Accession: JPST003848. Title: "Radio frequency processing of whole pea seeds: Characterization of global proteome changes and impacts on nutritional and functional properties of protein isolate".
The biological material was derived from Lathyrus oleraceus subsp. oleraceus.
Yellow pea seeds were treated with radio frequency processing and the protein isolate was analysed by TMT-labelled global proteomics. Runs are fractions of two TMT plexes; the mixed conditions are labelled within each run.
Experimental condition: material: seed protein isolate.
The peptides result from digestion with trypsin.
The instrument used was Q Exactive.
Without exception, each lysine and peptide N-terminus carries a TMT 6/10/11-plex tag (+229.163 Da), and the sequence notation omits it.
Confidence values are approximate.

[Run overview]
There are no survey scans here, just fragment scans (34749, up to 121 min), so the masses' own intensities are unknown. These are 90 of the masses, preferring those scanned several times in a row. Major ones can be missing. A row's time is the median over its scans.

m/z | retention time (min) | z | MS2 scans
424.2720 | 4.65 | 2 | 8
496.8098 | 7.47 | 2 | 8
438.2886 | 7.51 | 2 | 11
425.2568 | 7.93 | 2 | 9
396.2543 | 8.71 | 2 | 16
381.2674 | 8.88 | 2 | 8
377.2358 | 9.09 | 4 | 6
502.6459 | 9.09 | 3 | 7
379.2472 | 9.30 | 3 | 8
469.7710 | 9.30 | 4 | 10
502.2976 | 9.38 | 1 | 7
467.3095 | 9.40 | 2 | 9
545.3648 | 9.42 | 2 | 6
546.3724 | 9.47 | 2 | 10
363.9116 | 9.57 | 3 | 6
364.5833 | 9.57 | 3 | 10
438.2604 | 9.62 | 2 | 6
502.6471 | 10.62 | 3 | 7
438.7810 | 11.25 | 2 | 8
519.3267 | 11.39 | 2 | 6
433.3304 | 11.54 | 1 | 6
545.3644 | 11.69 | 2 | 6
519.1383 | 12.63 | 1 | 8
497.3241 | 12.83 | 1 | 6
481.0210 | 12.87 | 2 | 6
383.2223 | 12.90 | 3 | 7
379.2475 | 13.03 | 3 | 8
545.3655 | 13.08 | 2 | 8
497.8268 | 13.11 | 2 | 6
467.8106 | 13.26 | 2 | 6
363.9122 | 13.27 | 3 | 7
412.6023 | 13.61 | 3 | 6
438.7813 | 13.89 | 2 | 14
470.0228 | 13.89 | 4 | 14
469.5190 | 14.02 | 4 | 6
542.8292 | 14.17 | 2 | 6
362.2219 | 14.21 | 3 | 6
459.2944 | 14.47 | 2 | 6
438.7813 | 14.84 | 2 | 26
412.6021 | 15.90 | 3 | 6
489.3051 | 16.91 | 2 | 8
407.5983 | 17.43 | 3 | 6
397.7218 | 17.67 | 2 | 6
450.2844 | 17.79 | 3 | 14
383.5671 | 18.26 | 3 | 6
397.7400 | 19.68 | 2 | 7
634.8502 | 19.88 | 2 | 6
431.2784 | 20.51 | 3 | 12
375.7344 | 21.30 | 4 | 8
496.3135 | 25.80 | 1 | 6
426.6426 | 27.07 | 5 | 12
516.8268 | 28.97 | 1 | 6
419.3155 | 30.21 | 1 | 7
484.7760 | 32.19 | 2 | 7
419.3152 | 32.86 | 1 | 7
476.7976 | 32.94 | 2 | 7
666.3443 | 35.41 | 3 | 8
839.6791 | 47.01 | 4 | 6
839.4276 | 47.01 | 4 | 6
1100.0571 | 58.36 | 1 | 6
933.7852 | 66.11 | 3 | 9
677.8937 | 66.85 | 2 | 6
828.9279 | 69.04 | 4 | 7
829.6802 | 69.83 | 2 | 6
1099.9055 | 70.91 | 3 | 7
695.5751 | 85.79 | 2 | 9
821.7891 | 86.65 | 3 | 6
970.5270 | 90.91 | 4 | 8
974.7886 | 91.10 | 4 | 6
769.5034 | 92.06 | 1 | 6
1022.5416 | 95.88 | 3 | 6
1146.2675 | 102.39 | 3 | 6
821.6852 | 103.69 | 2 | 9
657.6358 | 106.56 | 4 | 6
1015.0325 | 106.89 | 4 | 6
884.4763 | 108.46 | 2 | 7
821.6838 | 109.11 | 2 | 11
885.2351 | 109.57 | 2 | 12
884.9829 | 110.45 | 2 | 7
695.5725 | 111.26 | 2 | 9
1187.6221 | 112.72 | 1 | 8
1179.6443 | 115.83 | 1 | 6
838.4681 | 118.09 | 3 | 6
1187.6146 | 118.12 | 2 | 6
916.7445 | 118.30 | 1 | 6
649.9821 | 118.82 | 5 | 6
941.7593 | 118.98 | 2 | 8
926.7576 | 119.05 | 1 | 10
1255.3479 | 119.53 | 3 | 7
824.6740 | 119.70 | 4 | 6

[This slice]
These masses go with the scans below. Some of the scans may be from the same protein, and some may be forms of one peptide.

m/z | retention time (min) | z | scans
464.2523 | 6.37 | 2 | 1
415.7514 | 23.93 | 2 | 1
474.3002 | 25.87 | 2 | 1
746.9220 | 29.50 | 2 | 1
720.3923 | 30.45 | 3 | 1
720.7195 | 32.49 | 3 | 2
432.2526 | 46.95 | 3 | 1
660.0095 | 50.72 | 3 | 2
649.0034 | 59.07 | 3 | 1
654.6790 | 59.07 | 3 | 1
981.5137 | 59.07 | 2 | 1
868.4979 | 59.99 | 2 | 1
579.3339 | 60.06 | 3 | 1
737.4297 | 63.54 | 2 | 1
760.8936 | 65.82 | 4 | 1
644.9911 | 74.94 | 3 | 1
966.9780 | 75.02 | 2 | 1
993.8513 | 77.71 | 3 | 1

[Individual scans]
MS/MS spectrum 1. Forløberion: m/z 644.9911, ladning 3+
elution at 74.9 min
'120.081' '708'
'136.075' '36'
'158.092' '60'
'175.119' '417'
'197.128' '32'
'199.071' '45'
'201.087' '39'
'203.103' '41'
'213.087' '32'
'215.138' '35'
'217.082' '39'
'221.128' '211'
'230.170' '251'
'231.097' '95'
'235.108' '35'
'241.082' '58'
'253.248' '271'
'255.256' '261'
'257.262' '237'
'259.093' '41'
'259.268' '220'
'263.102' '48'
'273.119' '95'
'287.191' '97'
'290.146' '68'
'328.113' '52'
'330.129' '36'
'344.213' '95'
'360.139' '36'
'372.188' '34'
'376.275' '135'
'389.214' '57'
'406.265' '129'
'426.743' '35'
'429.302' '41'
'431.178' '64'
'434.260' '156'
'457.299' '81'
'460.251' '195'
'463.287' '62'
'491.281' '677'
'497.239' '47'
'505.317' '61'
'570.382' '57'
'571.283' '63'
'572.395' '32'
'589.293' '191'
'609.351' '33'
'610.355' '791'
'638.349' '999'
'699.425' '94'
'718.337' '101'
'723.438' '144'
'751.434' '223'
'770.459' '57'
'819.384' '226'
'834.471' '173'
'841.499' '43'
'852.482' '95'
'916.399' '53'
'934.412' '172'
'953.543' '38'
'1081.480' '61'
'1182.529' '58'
Peak labels:
b4 638.349
a4 610.355
immonium F 120.081
b3 491.281
y1 175.119
whole tag 230.170
y7 819.384
b5 751.434
y4 460.251
y5 589.293
b6-H2O 834.471
y8 934.412
b2 434.260
a5 723.438
a2 406.265
y6 718.337
b1 287.191
b6 852.482
y2-NH3 273.119
TE internal 231.097
y2 290.146
TEEA internal 431.178
y5-H2O 571.283
a3 463.287
y9 1081.480
y1-NH3 158.092
y10 1182.529
EE-H2O internal 241.082
y3 389.214
y8-H2O 916.399
FD internal 263.102
DT-H2O internal 199.071
TE-CO internal 203.103
EE internal 259.093
EA internal 201.087
DT internal 217.082
EEA internal 330.129
TEE internal 360.139
FD-CO internal 235.108
IT internal 215.138
y3-NH3 372.188
IT-H2O internal 197.128
TE-H2O internal 213.087
Leading candidate: GFGFITFDTEEAVDR
Confidence in the match: 99%
Protein: RRM domain-containing protein (KIW84_063745, A0A9D4WCF7)

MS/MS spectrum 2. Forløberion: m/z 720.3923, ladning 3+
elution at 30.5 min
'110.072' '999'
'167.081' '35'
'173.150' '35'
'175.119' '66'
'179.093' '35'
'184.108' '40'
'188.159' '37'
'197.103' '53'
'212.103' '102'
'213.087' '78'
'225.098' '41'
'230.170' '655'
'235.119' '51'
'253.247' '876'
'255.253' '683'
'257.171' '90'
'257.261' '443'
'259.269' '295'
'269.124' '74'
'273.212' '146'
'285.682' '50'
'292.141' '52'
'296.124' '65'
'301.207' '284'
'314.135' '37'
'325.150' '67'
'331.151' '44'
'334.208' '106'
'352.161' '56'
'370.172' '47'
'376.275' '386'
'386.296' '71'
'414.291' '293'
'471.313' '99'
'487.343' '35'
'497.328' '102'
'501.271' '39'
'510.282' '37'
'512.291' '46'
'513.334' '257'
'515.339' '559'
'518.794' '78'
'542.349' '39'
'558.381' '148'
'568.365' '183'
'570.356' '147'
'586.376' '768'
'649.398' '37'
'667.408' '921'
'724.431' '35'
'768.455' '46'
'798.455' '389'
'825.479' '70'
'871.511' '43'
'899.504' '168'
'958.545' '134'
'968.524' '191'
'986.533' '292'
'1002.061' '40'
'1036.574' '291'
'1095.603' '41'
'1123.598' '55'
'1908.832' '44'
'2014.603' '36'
Peak labels:
immonium H 110.072
y4 667.408
b4 586.376
whole tag 230.170
b3 515.339
b6 798.455
y1 376.275
b2 414.291
b8 986.533
y8 1036.574
b1 301.207
y2 513.334
b8-H2O 968.524
b4-H2O 568.365
b7 899.504
a4 558.381
y3 570.356
a1 273.212
a8 958.545
y4^2 334.208
PN internal 212.103
b3-H2O 497.328
y2^2 257.171
y8^2 518.794
PD internal 213.087
PNG internal 269.124
a2 386.296
y6 825.479
PDT-H2O internal 296.124
b9 1123.598
SH-CO internal 197.103
PGH internal 292.141
HP internal 235.119
y3^2 285.682
PNGT internal 370.172
y5 768.455
a7 871.511
SH internal 225.098
a9 1095.603
PN-CO internal 184.108
y4-H2O 649.398
y8-NH3^2 510.282
PDT internal 314.135
a3 487.343
Leading candidate: ALTAPDTSHPNGTPGHK
Confidence in the match: 99%
Protein: Peroxygenase (KIW84_063752, A0A9D4W9R0)

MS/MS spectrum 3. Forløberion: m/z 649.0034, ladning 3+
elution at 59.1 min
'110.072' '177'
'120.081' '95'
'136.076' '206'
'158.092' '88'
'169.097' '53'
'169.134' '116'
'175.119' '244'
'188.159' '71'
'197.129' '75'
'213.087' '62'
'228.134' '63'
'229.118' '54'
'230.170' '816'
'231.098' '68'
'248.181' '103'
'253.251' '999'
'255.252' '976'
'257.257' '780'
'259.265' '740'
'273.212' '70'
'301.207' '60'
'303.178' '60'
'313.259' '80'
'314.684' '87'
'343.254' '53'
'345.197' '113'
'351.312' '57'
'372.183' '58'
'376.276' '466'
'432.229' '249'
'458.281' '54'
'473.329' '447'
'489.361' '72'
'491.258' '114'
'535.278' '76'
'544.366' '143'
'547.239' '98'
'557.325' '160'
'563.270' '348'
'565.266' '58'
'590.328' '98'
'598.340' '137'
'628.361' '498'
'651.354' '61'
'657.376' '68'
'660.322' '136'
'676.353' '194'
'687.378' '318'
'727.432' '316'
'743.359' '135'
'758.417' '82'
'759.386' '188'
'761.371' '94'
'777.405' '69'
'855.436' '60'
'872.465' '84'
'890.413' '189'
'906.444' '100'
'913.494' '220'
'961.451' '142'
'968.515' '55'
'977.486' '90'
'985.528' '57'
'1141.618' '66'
Peak labels:
whole tag 230.170
b3 563.270
y6 687.378
b2 432.229
y1 175.119
b4 676.353
b5-H2O 759.386
y4 491.258
b1 345.197
b6 906.444
y5 590.328
b7 977.486
y1-NH3 158.092
y7 758.417
a3 535.278
b5 777.405
y2 303.178
y8 855.436
y9 968.515
Leading candidate: DSMITEALN[Ammonia-loss]APVSTQR
Confidence in the match: 65%
Protein: Peroxygenase (KIW84_063752, A0A9D4W9R0), if the peptide is right

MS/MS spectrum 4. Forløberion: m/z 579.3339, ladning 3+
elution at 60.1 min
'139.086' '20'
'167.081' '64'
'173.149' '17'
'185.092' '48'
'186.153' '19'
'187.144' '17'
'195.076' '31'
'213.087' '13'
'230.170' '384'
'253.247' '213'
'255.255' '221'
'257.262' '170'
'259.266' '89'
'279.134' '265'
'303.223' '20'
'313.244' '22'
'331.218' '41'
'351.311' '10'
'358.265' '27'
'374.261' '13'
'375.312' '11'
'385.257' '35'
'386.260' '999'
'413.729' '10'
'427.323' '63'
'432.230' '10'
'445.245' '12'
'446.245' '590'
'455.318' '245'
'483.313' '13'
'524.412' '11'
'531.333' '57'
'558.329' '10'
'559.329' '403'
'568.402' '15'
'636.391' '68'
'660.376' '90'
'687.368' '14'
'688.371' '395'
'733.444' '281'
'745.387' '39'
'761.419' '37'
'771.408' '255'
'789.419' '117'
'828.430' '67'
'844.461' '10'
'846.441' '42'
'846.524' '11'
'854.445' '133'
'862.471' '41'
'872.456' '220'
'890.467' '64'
Peak labels:
b2 446.245
b3 559.329
b4 688.371
whole tag 230.170
y4 733.444
y2 279.134
b5-H2O 771.408
PK internal 455.318
b6-H2O 872.456
b5 789.419
a4 660.376
y3 636.391
b6 890.467
PK-CO internal 427.323
a3 531.333
b1 331.218
a6 862.471
a5 761.419
a1 303.223
LPK internal 568.402
y5 846.524
Leading candidate: TDLETTLPKPY
Confidence in the match: 99%
Protein: Peroxygenase (KIW84_063752, A0A9D4W9R0)

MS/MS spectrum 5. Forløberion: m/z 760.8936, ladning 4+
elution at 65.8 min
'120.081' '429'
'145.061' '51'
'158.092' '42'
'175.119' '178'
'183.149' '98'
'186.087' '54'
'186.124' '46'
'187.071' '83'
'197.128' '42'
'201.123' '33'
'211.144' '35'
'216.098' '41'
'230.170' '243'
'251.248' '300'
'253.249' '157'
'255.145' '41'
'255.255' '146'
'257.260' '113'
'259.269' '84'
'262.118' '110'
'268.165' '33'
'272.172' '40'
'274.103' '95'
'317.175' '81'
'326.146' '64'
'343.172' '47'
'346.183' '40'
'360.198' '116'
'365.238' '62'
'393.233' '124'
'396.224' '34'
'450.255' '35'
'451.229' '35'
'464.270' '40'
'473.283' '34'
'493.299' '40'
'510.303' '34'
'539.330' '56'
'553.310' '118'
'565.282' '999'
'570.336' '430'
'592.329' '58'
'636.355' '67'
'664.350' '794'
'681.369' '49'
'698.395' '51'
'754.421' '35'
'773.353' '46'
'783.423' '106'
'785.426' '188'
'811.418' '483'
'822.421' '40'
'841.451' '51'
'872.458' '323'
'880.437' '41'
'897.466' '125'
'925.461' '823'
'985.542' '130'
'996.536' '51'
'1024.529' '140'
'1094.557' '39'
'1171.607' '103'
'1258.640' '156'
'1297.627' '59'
Peak labels:
whole tag 230.170
y1 175.119
b1 393.233
a1 365.238
b3 592.329
y7-CH4SO 773.353
y1-NH3 158.092
b2 464.270
y3 346.183
b5 822.421
Leading candidate: YAQTEPDKLTLGEIWNM[Oxidation]TEGNR
Confidence in the match: 90%
Protein: Peroxygenase (KIW84_063752, A0A9D4W9R0)

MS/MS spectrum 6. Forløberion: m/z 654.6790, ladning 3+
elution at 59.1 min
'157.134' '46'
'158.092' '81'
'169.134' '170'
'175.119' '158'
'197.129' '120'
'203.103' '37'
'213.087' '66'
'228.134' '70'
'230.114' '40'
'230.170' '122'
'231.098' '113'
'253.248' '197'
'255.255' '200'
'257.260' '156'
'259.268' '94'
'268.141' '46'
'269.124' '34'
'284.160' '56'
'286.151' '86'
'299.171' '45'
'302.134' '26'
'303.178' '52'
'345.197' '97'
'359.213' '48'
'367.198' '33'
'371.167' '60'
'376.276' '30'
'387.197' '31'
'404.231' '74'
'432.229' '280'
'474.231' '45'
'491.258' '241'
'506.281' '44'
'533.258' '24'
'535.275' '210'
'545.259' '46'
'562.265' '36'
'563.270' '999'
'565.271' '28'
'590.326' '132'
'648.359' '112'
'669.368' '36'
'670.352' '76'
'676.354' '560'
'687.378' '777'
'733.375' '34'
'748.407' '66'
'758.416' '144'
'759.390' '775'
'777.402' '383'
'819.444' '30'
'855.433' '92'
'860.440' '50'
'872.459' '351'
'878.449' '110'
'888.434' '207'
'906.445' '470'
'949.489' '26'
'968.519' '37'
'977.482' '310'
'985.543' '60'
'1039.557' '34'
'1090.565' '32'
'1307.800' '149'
Peak labels:
b3 563.270
y6 687.378
b5-H2O 759.390
b4 676.354
b6 906.445
b5 777.402
y8 872.459
b7 977.482
b2 432.229
y4 491.258
a3 535.275
b6-H2O 888.434
PV-CO internal 169.134
y1 175.119
y7 758.416
y5 590.326
whole tag 230.170
PV internal 197.129
TE internal 231.098
a4 648.359
a6 878.449
b1 345.197
y8-NH3 855.433
y2-NH3 286.151
y1-NH3 158.092
y6-NH3 670.352
LN internal 228.134
TE-H2O internal 213.087
y9 985.543
PVS internal 284.160
y2 303.178
b3-H2O 545.259
y4-NH3 474.231
ALN internal 299.171
TQ internal 230.114
y9-NH3 968.519
TE-CO internal 203.103
y6-H2O 669.368
y10-NH3 1039.557
b8 1090.565
y3-NH3 387.197
TEA internal 302.134
a7 949.489
Leading candidate: DSMITEALNAPVSTQR
Confidence in the match: 99%
Protein: Peroxygenase (KIW84_063752, A0A9D4W9R0)

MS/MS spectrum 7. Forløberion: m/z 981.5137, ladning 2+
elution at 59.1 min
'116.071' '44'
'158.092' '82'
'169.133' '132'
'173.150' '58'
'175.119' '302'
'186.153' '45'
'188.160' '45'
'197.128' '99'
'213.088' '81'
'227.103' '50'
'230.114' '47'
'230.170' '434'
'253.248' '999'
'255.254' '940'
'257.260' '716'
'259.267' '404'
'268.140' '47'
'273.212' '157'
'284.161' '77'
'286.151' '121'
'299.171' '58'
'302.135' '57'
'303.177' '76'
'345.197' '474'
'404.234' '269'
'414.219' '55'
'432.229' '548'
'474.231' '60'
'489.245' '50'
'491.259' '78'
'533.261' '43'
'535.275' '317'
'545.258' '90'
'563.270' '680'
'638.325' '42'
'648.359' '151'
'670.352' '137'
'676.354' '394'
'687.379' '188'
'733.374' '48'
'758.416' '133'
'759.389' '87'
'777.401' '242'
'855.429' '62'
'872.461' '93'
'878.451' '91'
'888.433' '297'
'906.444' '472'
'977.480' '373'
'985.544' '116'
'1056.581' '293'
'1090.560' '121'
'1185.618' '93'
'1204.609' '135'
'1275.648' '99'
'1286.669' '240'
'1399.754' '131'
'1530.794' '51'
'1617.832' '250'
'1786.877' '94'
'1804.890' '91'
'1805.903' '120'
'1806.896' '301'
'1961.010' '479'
The same neutral mass as scan 6, in a different charge state and at about the same time. The peaks in common include scan 6's b8, y1, y2, y4, y6, y7, y8 and y9.
Peak labels:
b3 563.270
b2 432.229
b1 345.197
b6 906.444
whole tag 230.170
b4 676.354
b7 977.480
a3 535.275
y1 175.119
b6-H2O 888.433
y10 1056.581
a2 404.234
y15 1617.832
b5 777.401
y12 1286.669
y6 687.379
a4 648.359
y6-NH3 670.352
b9 1204.609
y7 758.416
PV-CO internal 169.133
y13 1399.754
y2-NH3 286.151
b8 1090.560
y9 985.544
PV internal 197.128
b10 1275.648
y8 872.461
y11 1185.618
a6 878.451
b3-H2O 545.258
b5-H2O 759.389
y1-NH3 158.092
y4 491.259
PVS internal 284.161
y2 303.177
y8-NH3 855.429
y4-NH3 474.231
ALN internal 299.171
TEA internal 302.135
b2-H2O 414.219
y14 1530.794
TQ internal 230.114
Leading candidate: DSMITEALNAPVSTQR
Confidence in the match: 99%
Protein: Peroxygenase (KIW84_063752, A0A9D4W9R0)

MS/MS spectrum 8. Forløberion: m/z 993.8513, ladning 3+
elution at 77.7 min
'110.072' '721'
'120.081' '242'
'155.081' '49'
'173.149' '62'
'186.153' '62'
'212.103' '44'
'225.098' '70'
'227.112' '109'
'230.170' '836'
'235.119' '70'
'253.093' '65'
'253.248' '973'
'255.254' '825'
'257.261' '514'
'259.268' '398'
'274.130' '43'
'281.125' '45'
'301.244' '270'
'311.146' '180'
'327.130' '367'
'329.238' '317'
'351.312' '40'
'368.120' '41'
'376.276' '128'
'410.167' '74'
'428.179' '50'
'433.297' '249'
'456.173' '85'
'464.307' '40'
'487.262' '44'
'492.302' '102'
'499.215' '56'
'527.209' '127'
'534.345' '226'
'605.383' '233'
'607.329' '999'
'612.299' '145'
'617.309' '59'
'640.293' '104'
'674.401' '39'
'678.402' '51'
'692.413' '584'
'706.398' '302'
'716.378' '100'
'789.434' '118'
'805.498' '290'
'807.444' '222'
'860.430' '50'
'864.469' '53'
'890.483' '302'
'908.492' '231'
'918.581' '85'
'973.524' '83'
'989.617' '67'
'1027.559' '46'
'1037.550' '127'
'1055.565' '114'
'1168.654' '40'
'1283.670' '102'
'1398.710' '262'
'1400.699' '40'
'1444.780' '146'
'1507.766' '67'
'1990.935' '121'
Peak labels:
b3 607.329
whole tag 230.170
immonium H 110.072
y5 692.413
PGGD internal 327.130
b1 329.238
b6-H2O 890.483
b4 706.398
y6 805.498
a1 301.244
b10 1398.710
y2 433.297
immonium F 120.081
y4 605.383
b6 908.492
y3 534.345
b5 807.444
y13 1444.780
y1 376.276
PGGDEA internal 527.209
b7-H2O 1037.550
b16 1990.935
b5-H2O 789.434
b7 1055.565
b9 1283.670
b2 492.302
PGGDE internal 456.173
y7 918.581
HP internal 235.119
DH-CO internal 225.098
y8 989.617
DH internal 253.093
a4 678.402
PG internal 155.081
a7 1027.559
PGG internal 212.103
DDH internal 368.120
b8 1168.654
a2 464.307
y5-H2O 674.401
Leading candidate: VYDVTTFLDDHPGGDEALLSATGK
Confidence in the match: 99%
Protein: Cytochrome b5 heme-binding domain-containing protein (KIW84_045529, A0A9D5AXC6)

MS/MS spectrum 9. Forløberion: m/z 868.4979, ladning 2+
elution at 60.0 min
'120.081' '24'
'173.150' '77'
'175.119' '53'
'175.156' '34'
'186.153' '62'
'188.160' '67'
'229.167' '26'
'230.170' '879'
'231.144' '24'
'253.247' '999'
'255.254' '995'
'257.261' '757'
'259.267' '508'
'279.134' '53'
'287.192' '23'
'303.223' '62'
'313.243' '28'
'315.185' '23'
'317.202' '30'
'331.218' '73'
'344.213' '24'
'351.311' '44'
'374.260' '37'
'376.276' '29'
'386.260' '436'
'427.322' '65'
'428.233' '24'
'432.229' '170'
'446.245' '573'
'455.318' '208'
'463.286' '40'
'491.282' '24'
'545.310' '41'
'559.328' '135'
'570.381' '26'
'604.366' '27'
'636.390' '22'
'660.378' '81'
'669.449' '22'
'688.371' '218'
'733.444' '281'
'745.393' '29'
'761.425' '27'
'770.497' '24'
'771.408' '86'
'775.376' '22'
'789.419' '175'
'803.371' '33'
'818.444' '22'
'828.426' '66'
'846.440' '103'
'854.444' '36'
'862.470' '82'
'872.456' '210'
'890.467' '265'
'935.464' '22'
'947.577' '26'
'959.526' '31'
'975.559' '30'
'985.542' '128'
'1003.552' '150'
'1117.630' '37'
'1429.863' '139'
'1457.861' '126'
The same neutral mass as scan 4, at another charge and at about the same time. Shared peaks include that scan's b2, b3, b4, b5, b6, y2, y3 and y4.
Peak labels:
whole tag 230.170
b2 446.245
y4 733.444
b6 890.467
b4 688.371
b6-H2O 872.456
b5 789.419
b7 1003.552
a9 1429.863
b3 559.328
b7-H2O 985.542
b9 1457.861
b5-H2O 771.408
a6 862.470
a4 660.378
b1 331.218
a1 303.223
y2 279.134
a7 975.559
a5 761.425
y6 947.577
b2-H2O 428.233
TLPK internal 669.449
y3 636.390
Leading candidate: TDLETTLPKPY
Confidence in the match: 99%
Protein: Peroxygenase (KIW84_063752, A0A9D4W9R0)

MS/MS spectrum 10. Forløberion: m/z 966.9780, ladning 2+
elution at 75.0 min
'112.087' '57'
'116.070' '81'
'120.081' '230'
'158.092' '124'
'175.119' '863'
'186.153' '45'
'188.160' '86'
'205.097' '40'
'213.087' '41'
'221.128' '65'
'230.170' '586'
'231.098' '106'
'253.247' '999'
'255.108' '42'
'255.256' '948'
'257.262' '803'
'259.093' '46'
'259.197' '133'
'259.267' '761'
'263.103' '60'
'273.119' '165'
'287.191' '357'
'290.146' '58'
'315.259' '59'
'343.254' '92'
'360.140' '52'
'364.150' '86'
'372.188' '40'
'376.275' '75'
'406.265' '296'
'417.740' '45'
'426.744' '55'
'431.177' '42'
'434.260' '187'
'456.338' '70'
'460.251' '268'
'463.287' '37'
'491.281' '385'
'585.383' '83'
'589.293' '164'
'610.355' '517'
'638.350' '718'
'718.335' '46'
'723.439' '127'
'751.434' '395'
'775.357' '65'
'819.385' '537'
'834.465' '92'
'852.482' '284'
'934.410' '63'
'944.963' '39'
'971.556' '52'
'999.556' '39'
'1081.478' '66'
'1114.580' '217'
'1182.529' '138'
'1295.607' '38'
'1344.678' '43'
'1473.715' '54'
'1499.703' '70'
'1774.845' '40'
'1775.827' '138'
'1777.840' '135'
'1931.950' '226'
The same neutral mass as scan 1, in a different charge state and at about the same time. Recurring here: scan 1's y2, y4, y5, y6, y7, y8, y9 and y10.
Peak labels:
y1 175.119
b4 638.350
whole tag 230.170
y7 819.385
a4 610.355
b5 751.434
b3 491.281
b1 287.191
a2 406.265
b6 852.482
y4 460.251
immonium F 120.081
b8 1114.580
b2 434.260
y2-NH3 273.119
y5 589.293
y10 1182.529
a1 259.197
a5 723.439
y1-NH3 158.092
TE internal 231.098
b6-H2O 834.465
TFD internal 364.150
y13 1499.703
y9 1081.478
y8 934.410
FD internal 263.103
y2 290.146
immonium R-NH3 112.087
b11 1473.715
a7 971.556
TEE internal 360.140
EE internal 259.093
y6 718.335
b10 1344.678
TEEA internal 431.177
TE-H2O internal 213.087
FG internal 205.097
y3-NH3 372.188
b7 999.556
y11 1295.607
a3 463.287
Leading candidate: GFGFITFDTEEAVDR
Confidence in the match: 99%
Protein: RRM domain-containing protein (KIW84_063745, A0A9D4WCF7)

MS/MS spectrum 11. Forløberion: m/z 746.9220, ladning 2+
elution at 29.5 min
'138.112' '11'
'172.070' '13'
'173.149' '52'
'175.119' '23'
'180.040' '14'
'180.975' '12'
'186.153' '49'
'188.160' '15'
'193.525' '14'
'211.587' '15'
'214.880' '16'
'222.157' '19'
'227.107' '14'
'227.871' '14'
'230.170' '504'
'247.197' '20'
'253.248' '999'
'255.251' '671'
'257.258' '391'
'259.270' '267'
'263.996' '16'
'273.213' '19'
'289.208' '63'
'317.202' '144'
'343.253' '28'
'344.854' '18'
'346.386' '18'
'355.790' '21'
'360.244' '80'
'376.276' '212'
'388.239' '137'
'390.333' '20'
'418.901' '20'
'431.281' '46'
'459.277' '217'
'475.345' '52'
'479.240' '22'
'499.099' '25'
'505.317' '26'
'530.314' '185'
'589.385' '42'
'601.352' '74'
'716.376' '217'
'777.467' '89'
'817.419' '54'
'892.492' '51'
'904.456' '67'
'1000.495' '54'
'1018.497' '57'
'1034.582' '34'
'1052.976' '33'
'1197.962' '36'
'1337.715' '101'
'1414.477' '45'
Peak labels:
whole tag 230.170
b6 716.376
b3 459.277
y1 376.276
b4 530.314
b1 317.202
b2 388.239
y5 777.467
a2 360.244
b5 601.352
b8 904.456
a1 289.208
b9 1018.497
b7 817.419
b9-H2O 1000.495
y2 475.345
y6 892.492
a3 431.281
y3 589.385
Leading candidate: SAAAADTSNVK
Confidence in the match: 99%
Protein: Lysine--tRNA ligase (KIW84_014071, A0A9D5GYN3)

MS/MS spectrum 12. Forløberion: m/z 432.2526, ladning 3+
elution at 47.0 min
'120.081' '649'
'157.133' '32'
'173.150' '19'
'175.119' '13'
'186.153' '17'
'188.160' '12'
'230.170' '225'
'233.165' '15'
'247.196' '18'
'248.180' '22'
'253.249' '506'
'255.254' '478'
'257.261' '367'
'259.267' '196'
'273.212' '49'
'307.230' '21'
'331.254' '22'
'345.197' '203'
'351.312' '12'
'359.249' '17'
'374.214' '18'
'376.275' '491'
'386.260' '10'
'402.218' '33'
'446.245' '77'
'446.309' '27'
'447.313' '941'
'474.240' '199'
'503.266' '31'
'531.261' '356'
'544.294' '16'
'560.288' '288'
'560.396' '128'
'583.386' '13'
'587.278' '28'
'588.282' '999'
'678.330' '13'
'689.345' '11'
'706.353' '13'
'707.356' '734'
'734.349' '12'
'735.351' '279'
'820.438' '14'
Peak labels:
b4 588.282
y2 447.313
a5 707.356
immonium F 120.081
y1 376.275
b3 531.261
a4 560.288
b5 735.351
whole tag 230.170
b1 345.197
b2 474.240
y3 560.396
a2 446.245
a3 503.266
y1-NH3 359.249
Leading candidate: DEGGFLAK
Confidence in the match: 99%
Protein: Peroxygenase (KIW84_063752, A0A9D4W9R0)

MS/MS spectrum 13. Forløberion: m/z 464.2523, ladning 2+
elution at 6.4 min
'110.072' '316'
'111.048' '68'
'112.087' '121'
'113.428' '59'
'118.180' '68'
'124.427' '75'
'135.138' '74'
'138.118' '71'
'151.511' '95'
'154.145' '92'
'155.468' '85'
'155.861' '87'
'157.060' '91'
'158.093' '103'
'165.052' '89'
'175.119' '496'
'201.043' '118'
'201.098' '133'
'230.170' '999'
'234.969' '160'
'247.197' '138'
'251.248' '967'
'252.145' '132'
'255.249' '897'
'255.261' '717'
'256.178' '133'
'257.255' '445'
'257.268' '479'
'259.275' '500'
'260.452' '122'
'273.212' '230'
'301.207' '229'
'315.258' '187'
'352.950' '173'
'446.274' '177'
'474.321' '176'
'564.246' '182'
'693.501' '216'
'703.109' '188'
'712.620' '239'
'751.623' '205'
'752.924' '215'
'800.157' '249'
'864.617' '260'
Peak labels: no ion series assigned
Leading candidate: no peptide assigned

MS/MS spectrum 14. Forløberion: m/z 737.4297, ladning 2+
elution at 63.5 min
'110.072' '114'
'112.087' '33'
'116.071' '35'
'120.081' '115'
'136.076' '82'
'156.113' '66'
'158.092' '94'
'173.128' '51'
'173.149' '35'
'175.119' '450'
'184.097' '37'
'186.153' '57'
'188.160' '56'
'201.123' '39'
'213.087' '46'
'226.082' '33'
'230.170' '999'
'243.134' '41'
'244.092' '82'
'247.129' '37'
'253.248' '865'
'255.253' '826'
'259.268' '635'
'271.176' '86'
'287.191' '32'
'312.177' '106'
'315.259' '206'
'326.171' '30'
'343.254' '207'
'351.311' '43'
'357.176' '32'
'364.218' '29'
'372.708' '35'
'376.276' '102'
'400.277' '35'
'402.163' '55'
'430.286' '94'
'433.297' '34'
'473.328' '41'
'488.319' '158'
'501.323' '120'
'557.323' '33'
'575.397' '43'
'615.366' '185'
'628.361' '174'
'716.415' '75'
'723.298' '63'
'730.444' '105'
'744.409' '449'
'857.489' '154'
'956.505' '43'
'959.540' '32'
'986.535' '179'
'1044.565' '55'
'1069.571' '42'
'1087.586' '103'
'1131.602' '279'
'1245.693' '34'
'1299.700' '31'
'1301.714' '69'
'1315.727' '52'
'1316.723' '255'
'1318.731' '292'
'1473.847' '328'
Peak labels:
whole tag 230.170
y1 175.119
b5 744.409
parent 1473.847
y10 1131.602
b1 343.254
a1 315.259
b4 615.366
b7 986.535
y4 488.319
b6 857.489
b3 501.323
y6 730.444
b8 1087.586
b2 430.286
y1-NH3 158.092
y2-NH3 271.176
a5 716.415
SANE internal 402.163
y9 1044.565
y8-NH3 956.505
b8-H2O 1069.571
a3 473.328
immonium R-NH3 112.087
NEL internal 357.176
Leading candidate: ISANELETVLR
Confidence in the match: 99%
Protein: EF-hand domain-containing protein (KIW84_010825, A0A9D4YKZ0)

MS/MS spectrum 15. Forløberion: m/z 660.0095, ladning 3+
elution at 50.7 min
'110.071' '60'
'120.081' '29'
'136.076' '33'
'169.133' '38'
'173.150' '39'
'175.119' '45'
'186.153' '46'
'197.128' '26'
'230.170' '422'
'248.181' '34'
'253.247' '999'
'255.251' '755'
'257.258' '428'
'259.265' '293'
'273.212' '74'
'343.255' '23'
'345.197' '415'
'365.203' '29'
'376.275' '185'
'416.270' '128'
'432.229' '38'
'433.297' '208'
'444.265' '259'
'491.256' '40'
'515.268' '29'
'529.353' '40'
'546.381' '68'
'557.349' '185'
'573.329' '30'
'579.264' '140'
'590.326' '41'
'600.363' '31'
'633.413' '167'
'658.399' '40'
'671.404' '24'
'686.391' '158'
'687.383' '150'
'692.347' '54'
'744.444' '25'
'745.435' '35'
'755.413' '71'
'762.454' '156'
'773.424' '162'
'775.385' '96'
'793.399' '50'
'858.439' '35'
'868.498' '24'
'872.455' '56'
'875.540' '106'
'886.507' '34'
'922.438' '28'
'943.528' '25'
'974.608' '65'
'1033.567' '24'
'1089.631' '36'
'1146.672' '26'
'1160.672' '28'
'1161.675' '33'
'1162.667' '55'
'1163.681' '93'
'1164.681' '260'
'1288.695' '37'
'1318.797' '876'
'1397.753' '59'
Against scan 6, this peptide measures about 15.99 Da heavier. The peaks in common include scan 6's b1, b2, y1, y4, y5, y6 and y8. Shifted by that mass: that scan's b3 to 579.264, b4 to 692.347, b5 to 793.399, b6 to 922.438.
Peak labels:
whole tag 230.170
b1 345.197
y6 687.383
b3 579.264
b5-H2O 775.385
y8 872.455
b4 692.347
b5 793.399
y1 175.119
y5 590.326
y4 491.256
b2 432.229
b6-CH4SO 858.439
b3-CH4SO 515.268
b6 922.438
Leading candidate: DSM[Oxidation]ITEALNAPVSTQR
Confidence in the match: 90%
Protein: Peroxygenase (KIW84_063752, A0A9D4W9R0)
Probable second peptide in the scan: DVIESIGK [z=2] - y1 376.275, y2 433.297, b2 444.265, y3 546.381, b3 557.349, y4 633.413, b4 686.391, y5 762.454, b5 773.424, y6 875.540, b6 886.507, b7 943.528, y7 974.608

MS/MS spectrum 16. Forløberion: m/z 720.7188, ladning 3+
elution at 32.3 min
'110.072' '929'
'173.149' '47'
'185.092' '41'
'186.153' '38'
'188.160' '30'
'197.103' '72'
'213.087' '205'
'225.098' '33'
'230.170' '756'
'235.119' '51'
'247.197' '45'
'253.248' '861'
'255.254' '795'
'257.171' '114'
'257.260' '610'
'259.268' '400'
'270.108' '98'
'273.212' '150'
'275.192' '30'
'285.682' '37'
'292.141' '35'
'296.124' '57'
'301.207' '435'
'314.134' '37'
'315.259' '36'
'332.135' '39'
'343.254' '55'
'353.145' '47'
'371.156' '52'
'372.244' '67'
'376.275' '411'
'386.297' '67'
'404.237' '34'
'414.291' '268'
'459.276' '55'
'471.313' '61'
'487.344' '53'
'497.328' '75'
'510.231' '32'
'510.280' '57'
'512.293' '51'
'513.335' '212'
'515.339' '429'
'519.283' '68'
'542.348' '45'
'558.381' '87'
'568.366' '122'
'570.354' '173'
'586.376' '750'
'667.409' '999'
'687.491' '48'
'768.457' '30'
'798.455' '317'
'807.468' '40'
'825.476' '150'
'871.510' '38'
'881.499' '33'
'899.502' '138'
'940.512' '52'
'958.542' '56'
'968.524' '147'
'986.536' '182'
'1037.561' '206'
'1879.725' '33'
Compared with scan 2, this peptide measures about 0.98 Da heavier. Recurring here: that scan's y1, y2, y2^2, y3, y3^2, y4, y5 and y6. Moved by the same mass, divided by the ion's charge: that scan's y8 to 1037.561, y8^2 to 519.283.
Peak labels:
y4 667.409
immonium H 110.072
whole tag 230.170
b4 586.376
b1 301.207
b3 515.339
y1 376.275
b6 798.455
b2 414.291
y2 513.335
y8 1037.561
PD internal 213.087
b8 986.536
y3 570.354
y6 825.476
a1 273.212
b8-H2O 968.524
b7 899.502
b4-H2O 568.366
y2^2 257.171
PN[Deamidated]G internal 270.108
a4 558.381
b3-H2O 497.328
SH-CO internal 197.103
y8^2 519.283
a2 386.297
y8-H2O^2 510.280
PDT-H2O internal 296.124
a8 958.542
a3 487.344
PN[Deamidated]GT internal 371.156
y7 940.512
HP internal 235.119
PD-CO internal 185.092
y6-H2O 807.468
a7 871.510
PDT internal 314.134
y3^2 285.682
PGH internal 292.141
y6-H2O^2 404.237
SH internal 225.098
b7-H2O 881.499
y5 768.457
Leading candidate: ALTAPDTSHPN[Deamidated]GTPGHK
Confidence in the match: 99%
Protein: Peroxygenase (KIW84_063752, A0A9D4W9R0)

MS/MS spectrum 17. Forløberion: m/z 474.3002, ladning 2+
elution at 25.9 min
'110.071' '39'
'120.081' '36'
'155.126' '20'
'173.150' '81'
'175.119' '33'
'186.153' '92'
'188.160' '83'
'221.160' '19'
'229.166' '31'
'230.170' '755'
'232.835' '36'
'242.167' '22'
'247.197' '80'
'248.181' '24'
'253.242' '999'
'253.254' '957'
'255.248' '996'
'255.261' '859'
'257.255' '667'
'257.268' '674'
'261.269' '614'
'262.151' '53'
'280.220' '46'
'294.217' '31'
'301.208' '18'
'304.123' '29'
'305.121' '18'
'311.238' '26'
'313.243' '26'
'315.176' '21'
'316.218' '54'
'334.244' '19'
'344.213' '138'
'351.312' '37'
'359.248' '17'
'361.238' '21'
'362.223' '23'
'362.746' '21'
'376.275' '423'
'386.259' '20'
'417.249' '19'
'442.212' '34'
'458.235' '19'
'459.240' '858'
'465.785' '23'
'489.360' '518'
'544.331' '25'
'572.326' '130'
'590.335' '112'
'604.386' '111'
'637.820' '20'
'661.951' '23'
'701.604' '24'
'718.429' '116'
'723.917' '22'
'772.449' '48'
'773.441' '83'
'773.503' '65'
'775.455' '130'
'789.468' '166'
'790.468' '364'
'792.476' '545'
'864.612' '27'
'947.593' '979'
Peak labels: no ion series assigned
Leading candidate: unknown

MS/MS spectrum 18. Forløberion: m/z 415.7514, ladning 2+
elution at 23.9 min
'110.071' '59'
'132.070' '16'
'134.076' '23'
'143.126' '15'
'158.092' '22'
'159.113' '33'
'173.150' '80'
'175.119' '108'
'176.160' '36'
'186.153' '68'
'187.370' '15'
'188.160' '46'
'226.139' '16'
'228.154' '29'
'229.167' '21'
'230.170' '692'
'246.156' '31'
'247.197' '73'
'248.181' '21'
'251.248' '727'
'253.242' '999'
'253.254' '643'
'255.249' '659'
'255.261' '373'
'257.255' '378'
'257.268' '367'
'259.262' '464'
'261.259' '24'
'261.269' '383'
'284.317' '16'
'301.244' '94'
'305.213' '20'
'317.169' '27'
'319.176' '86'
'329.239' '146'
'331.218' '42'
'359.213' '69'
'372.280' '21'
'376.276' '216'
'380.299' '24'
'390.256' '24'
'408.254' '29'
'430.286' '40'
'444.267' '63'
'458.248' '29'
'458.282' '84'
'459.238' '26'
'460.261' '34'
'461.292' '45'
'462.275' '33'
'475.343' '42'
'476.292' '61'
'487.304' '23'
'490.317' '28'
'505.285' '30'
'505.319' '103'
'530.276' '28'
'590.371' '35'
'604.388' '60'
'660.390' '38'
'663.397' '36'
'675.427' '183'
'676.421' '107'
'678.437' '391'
Peak labels: no ion series assigned
Leading candidate: unassigned

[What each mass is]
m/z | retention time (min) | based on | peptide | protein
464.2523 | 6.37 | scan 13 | unassigned | -
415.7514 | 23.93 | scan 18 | unassigned | -
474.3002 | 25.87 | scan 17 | unassigned | -
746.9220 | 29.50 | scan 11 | SAAAADTSNVK | Lysine--tRNA ligase (A0A9D5GYN3)
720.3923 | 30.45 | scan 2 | ALTAPDTSHPNGTPGHK | Peroxygenase (A0A9D4W9R0)
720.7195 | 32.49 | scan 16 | ALTAPDTSHPN[Deamidated]GTPGHK | Peroxygenase (A0A9D4W9R0)
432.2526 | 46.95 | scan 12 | DEGGFLAK | Peroxygenase (A0A9D4W9R0)
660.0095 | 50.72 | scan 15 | DSM[Oxidation]ITEALNAPVSTQR | Peroxygenase (A0A9D4W9R0)
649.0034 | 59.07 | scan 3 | DSMITEALN[Ammonia-loss]APVSTQR (uncertain) | Peroxygenase (A0A9D4W9R0), if the peptide is right
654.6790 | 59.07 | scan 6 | DSMITEALNAPVSTQR | Peroxygenase (A0A9D4W9R0)
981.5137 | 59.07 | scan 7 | DSMITEALNAPVSTQR | Peroxygenase (A0A9D4W9R0)
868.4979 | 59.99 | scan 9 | TDLETTLPKPY | Peroxygenase (A0A9D4W9R0)
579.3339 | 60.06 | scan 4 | TDLETTLPKPY | Peroxygenase (A0A9D4W9R0)
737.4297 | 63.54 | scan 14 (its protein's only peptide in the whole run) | ISANELETVLR | EF-hand domain-containing protein (A0A9D4YKZ0) (rests on one peptide)
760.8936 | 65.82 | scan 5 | YAQTEPDKLTLGEIWNM[Oxidation]TEGNR | Peroxygenase (A0A9D4W9R0)
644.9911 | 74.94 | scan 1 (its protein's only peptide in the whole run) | GFGFITFDTEEAVDR | RRM domain-containing protein (A0A9D4WCF7) (rests on one peptide)
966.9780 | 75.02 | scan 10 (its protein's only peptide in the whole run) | GFGFITFDTEEAVDR | RRM domain-containing protein (A0A9D4WCF7) (rests on one peptide)
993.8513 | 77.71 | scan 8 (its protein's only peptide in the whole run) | VYDVTTFLDDHPGGDEALLSATGK | Cytochrome b5 heme-binding domain-containing protein (A0A9D5AXC6) (rests on one peptide)

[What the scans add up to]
- Scans 2, 4, 5, 6, 7, 9, 12, 15 and 16: 5 peptides of Peroxygenase (KIW84_063752, A0A9D4W9R0). These scans cover residues 8-23, 27-37, 41-57, 160-181 and 205-212 of its 241 residues. Scan 3 may belong here too.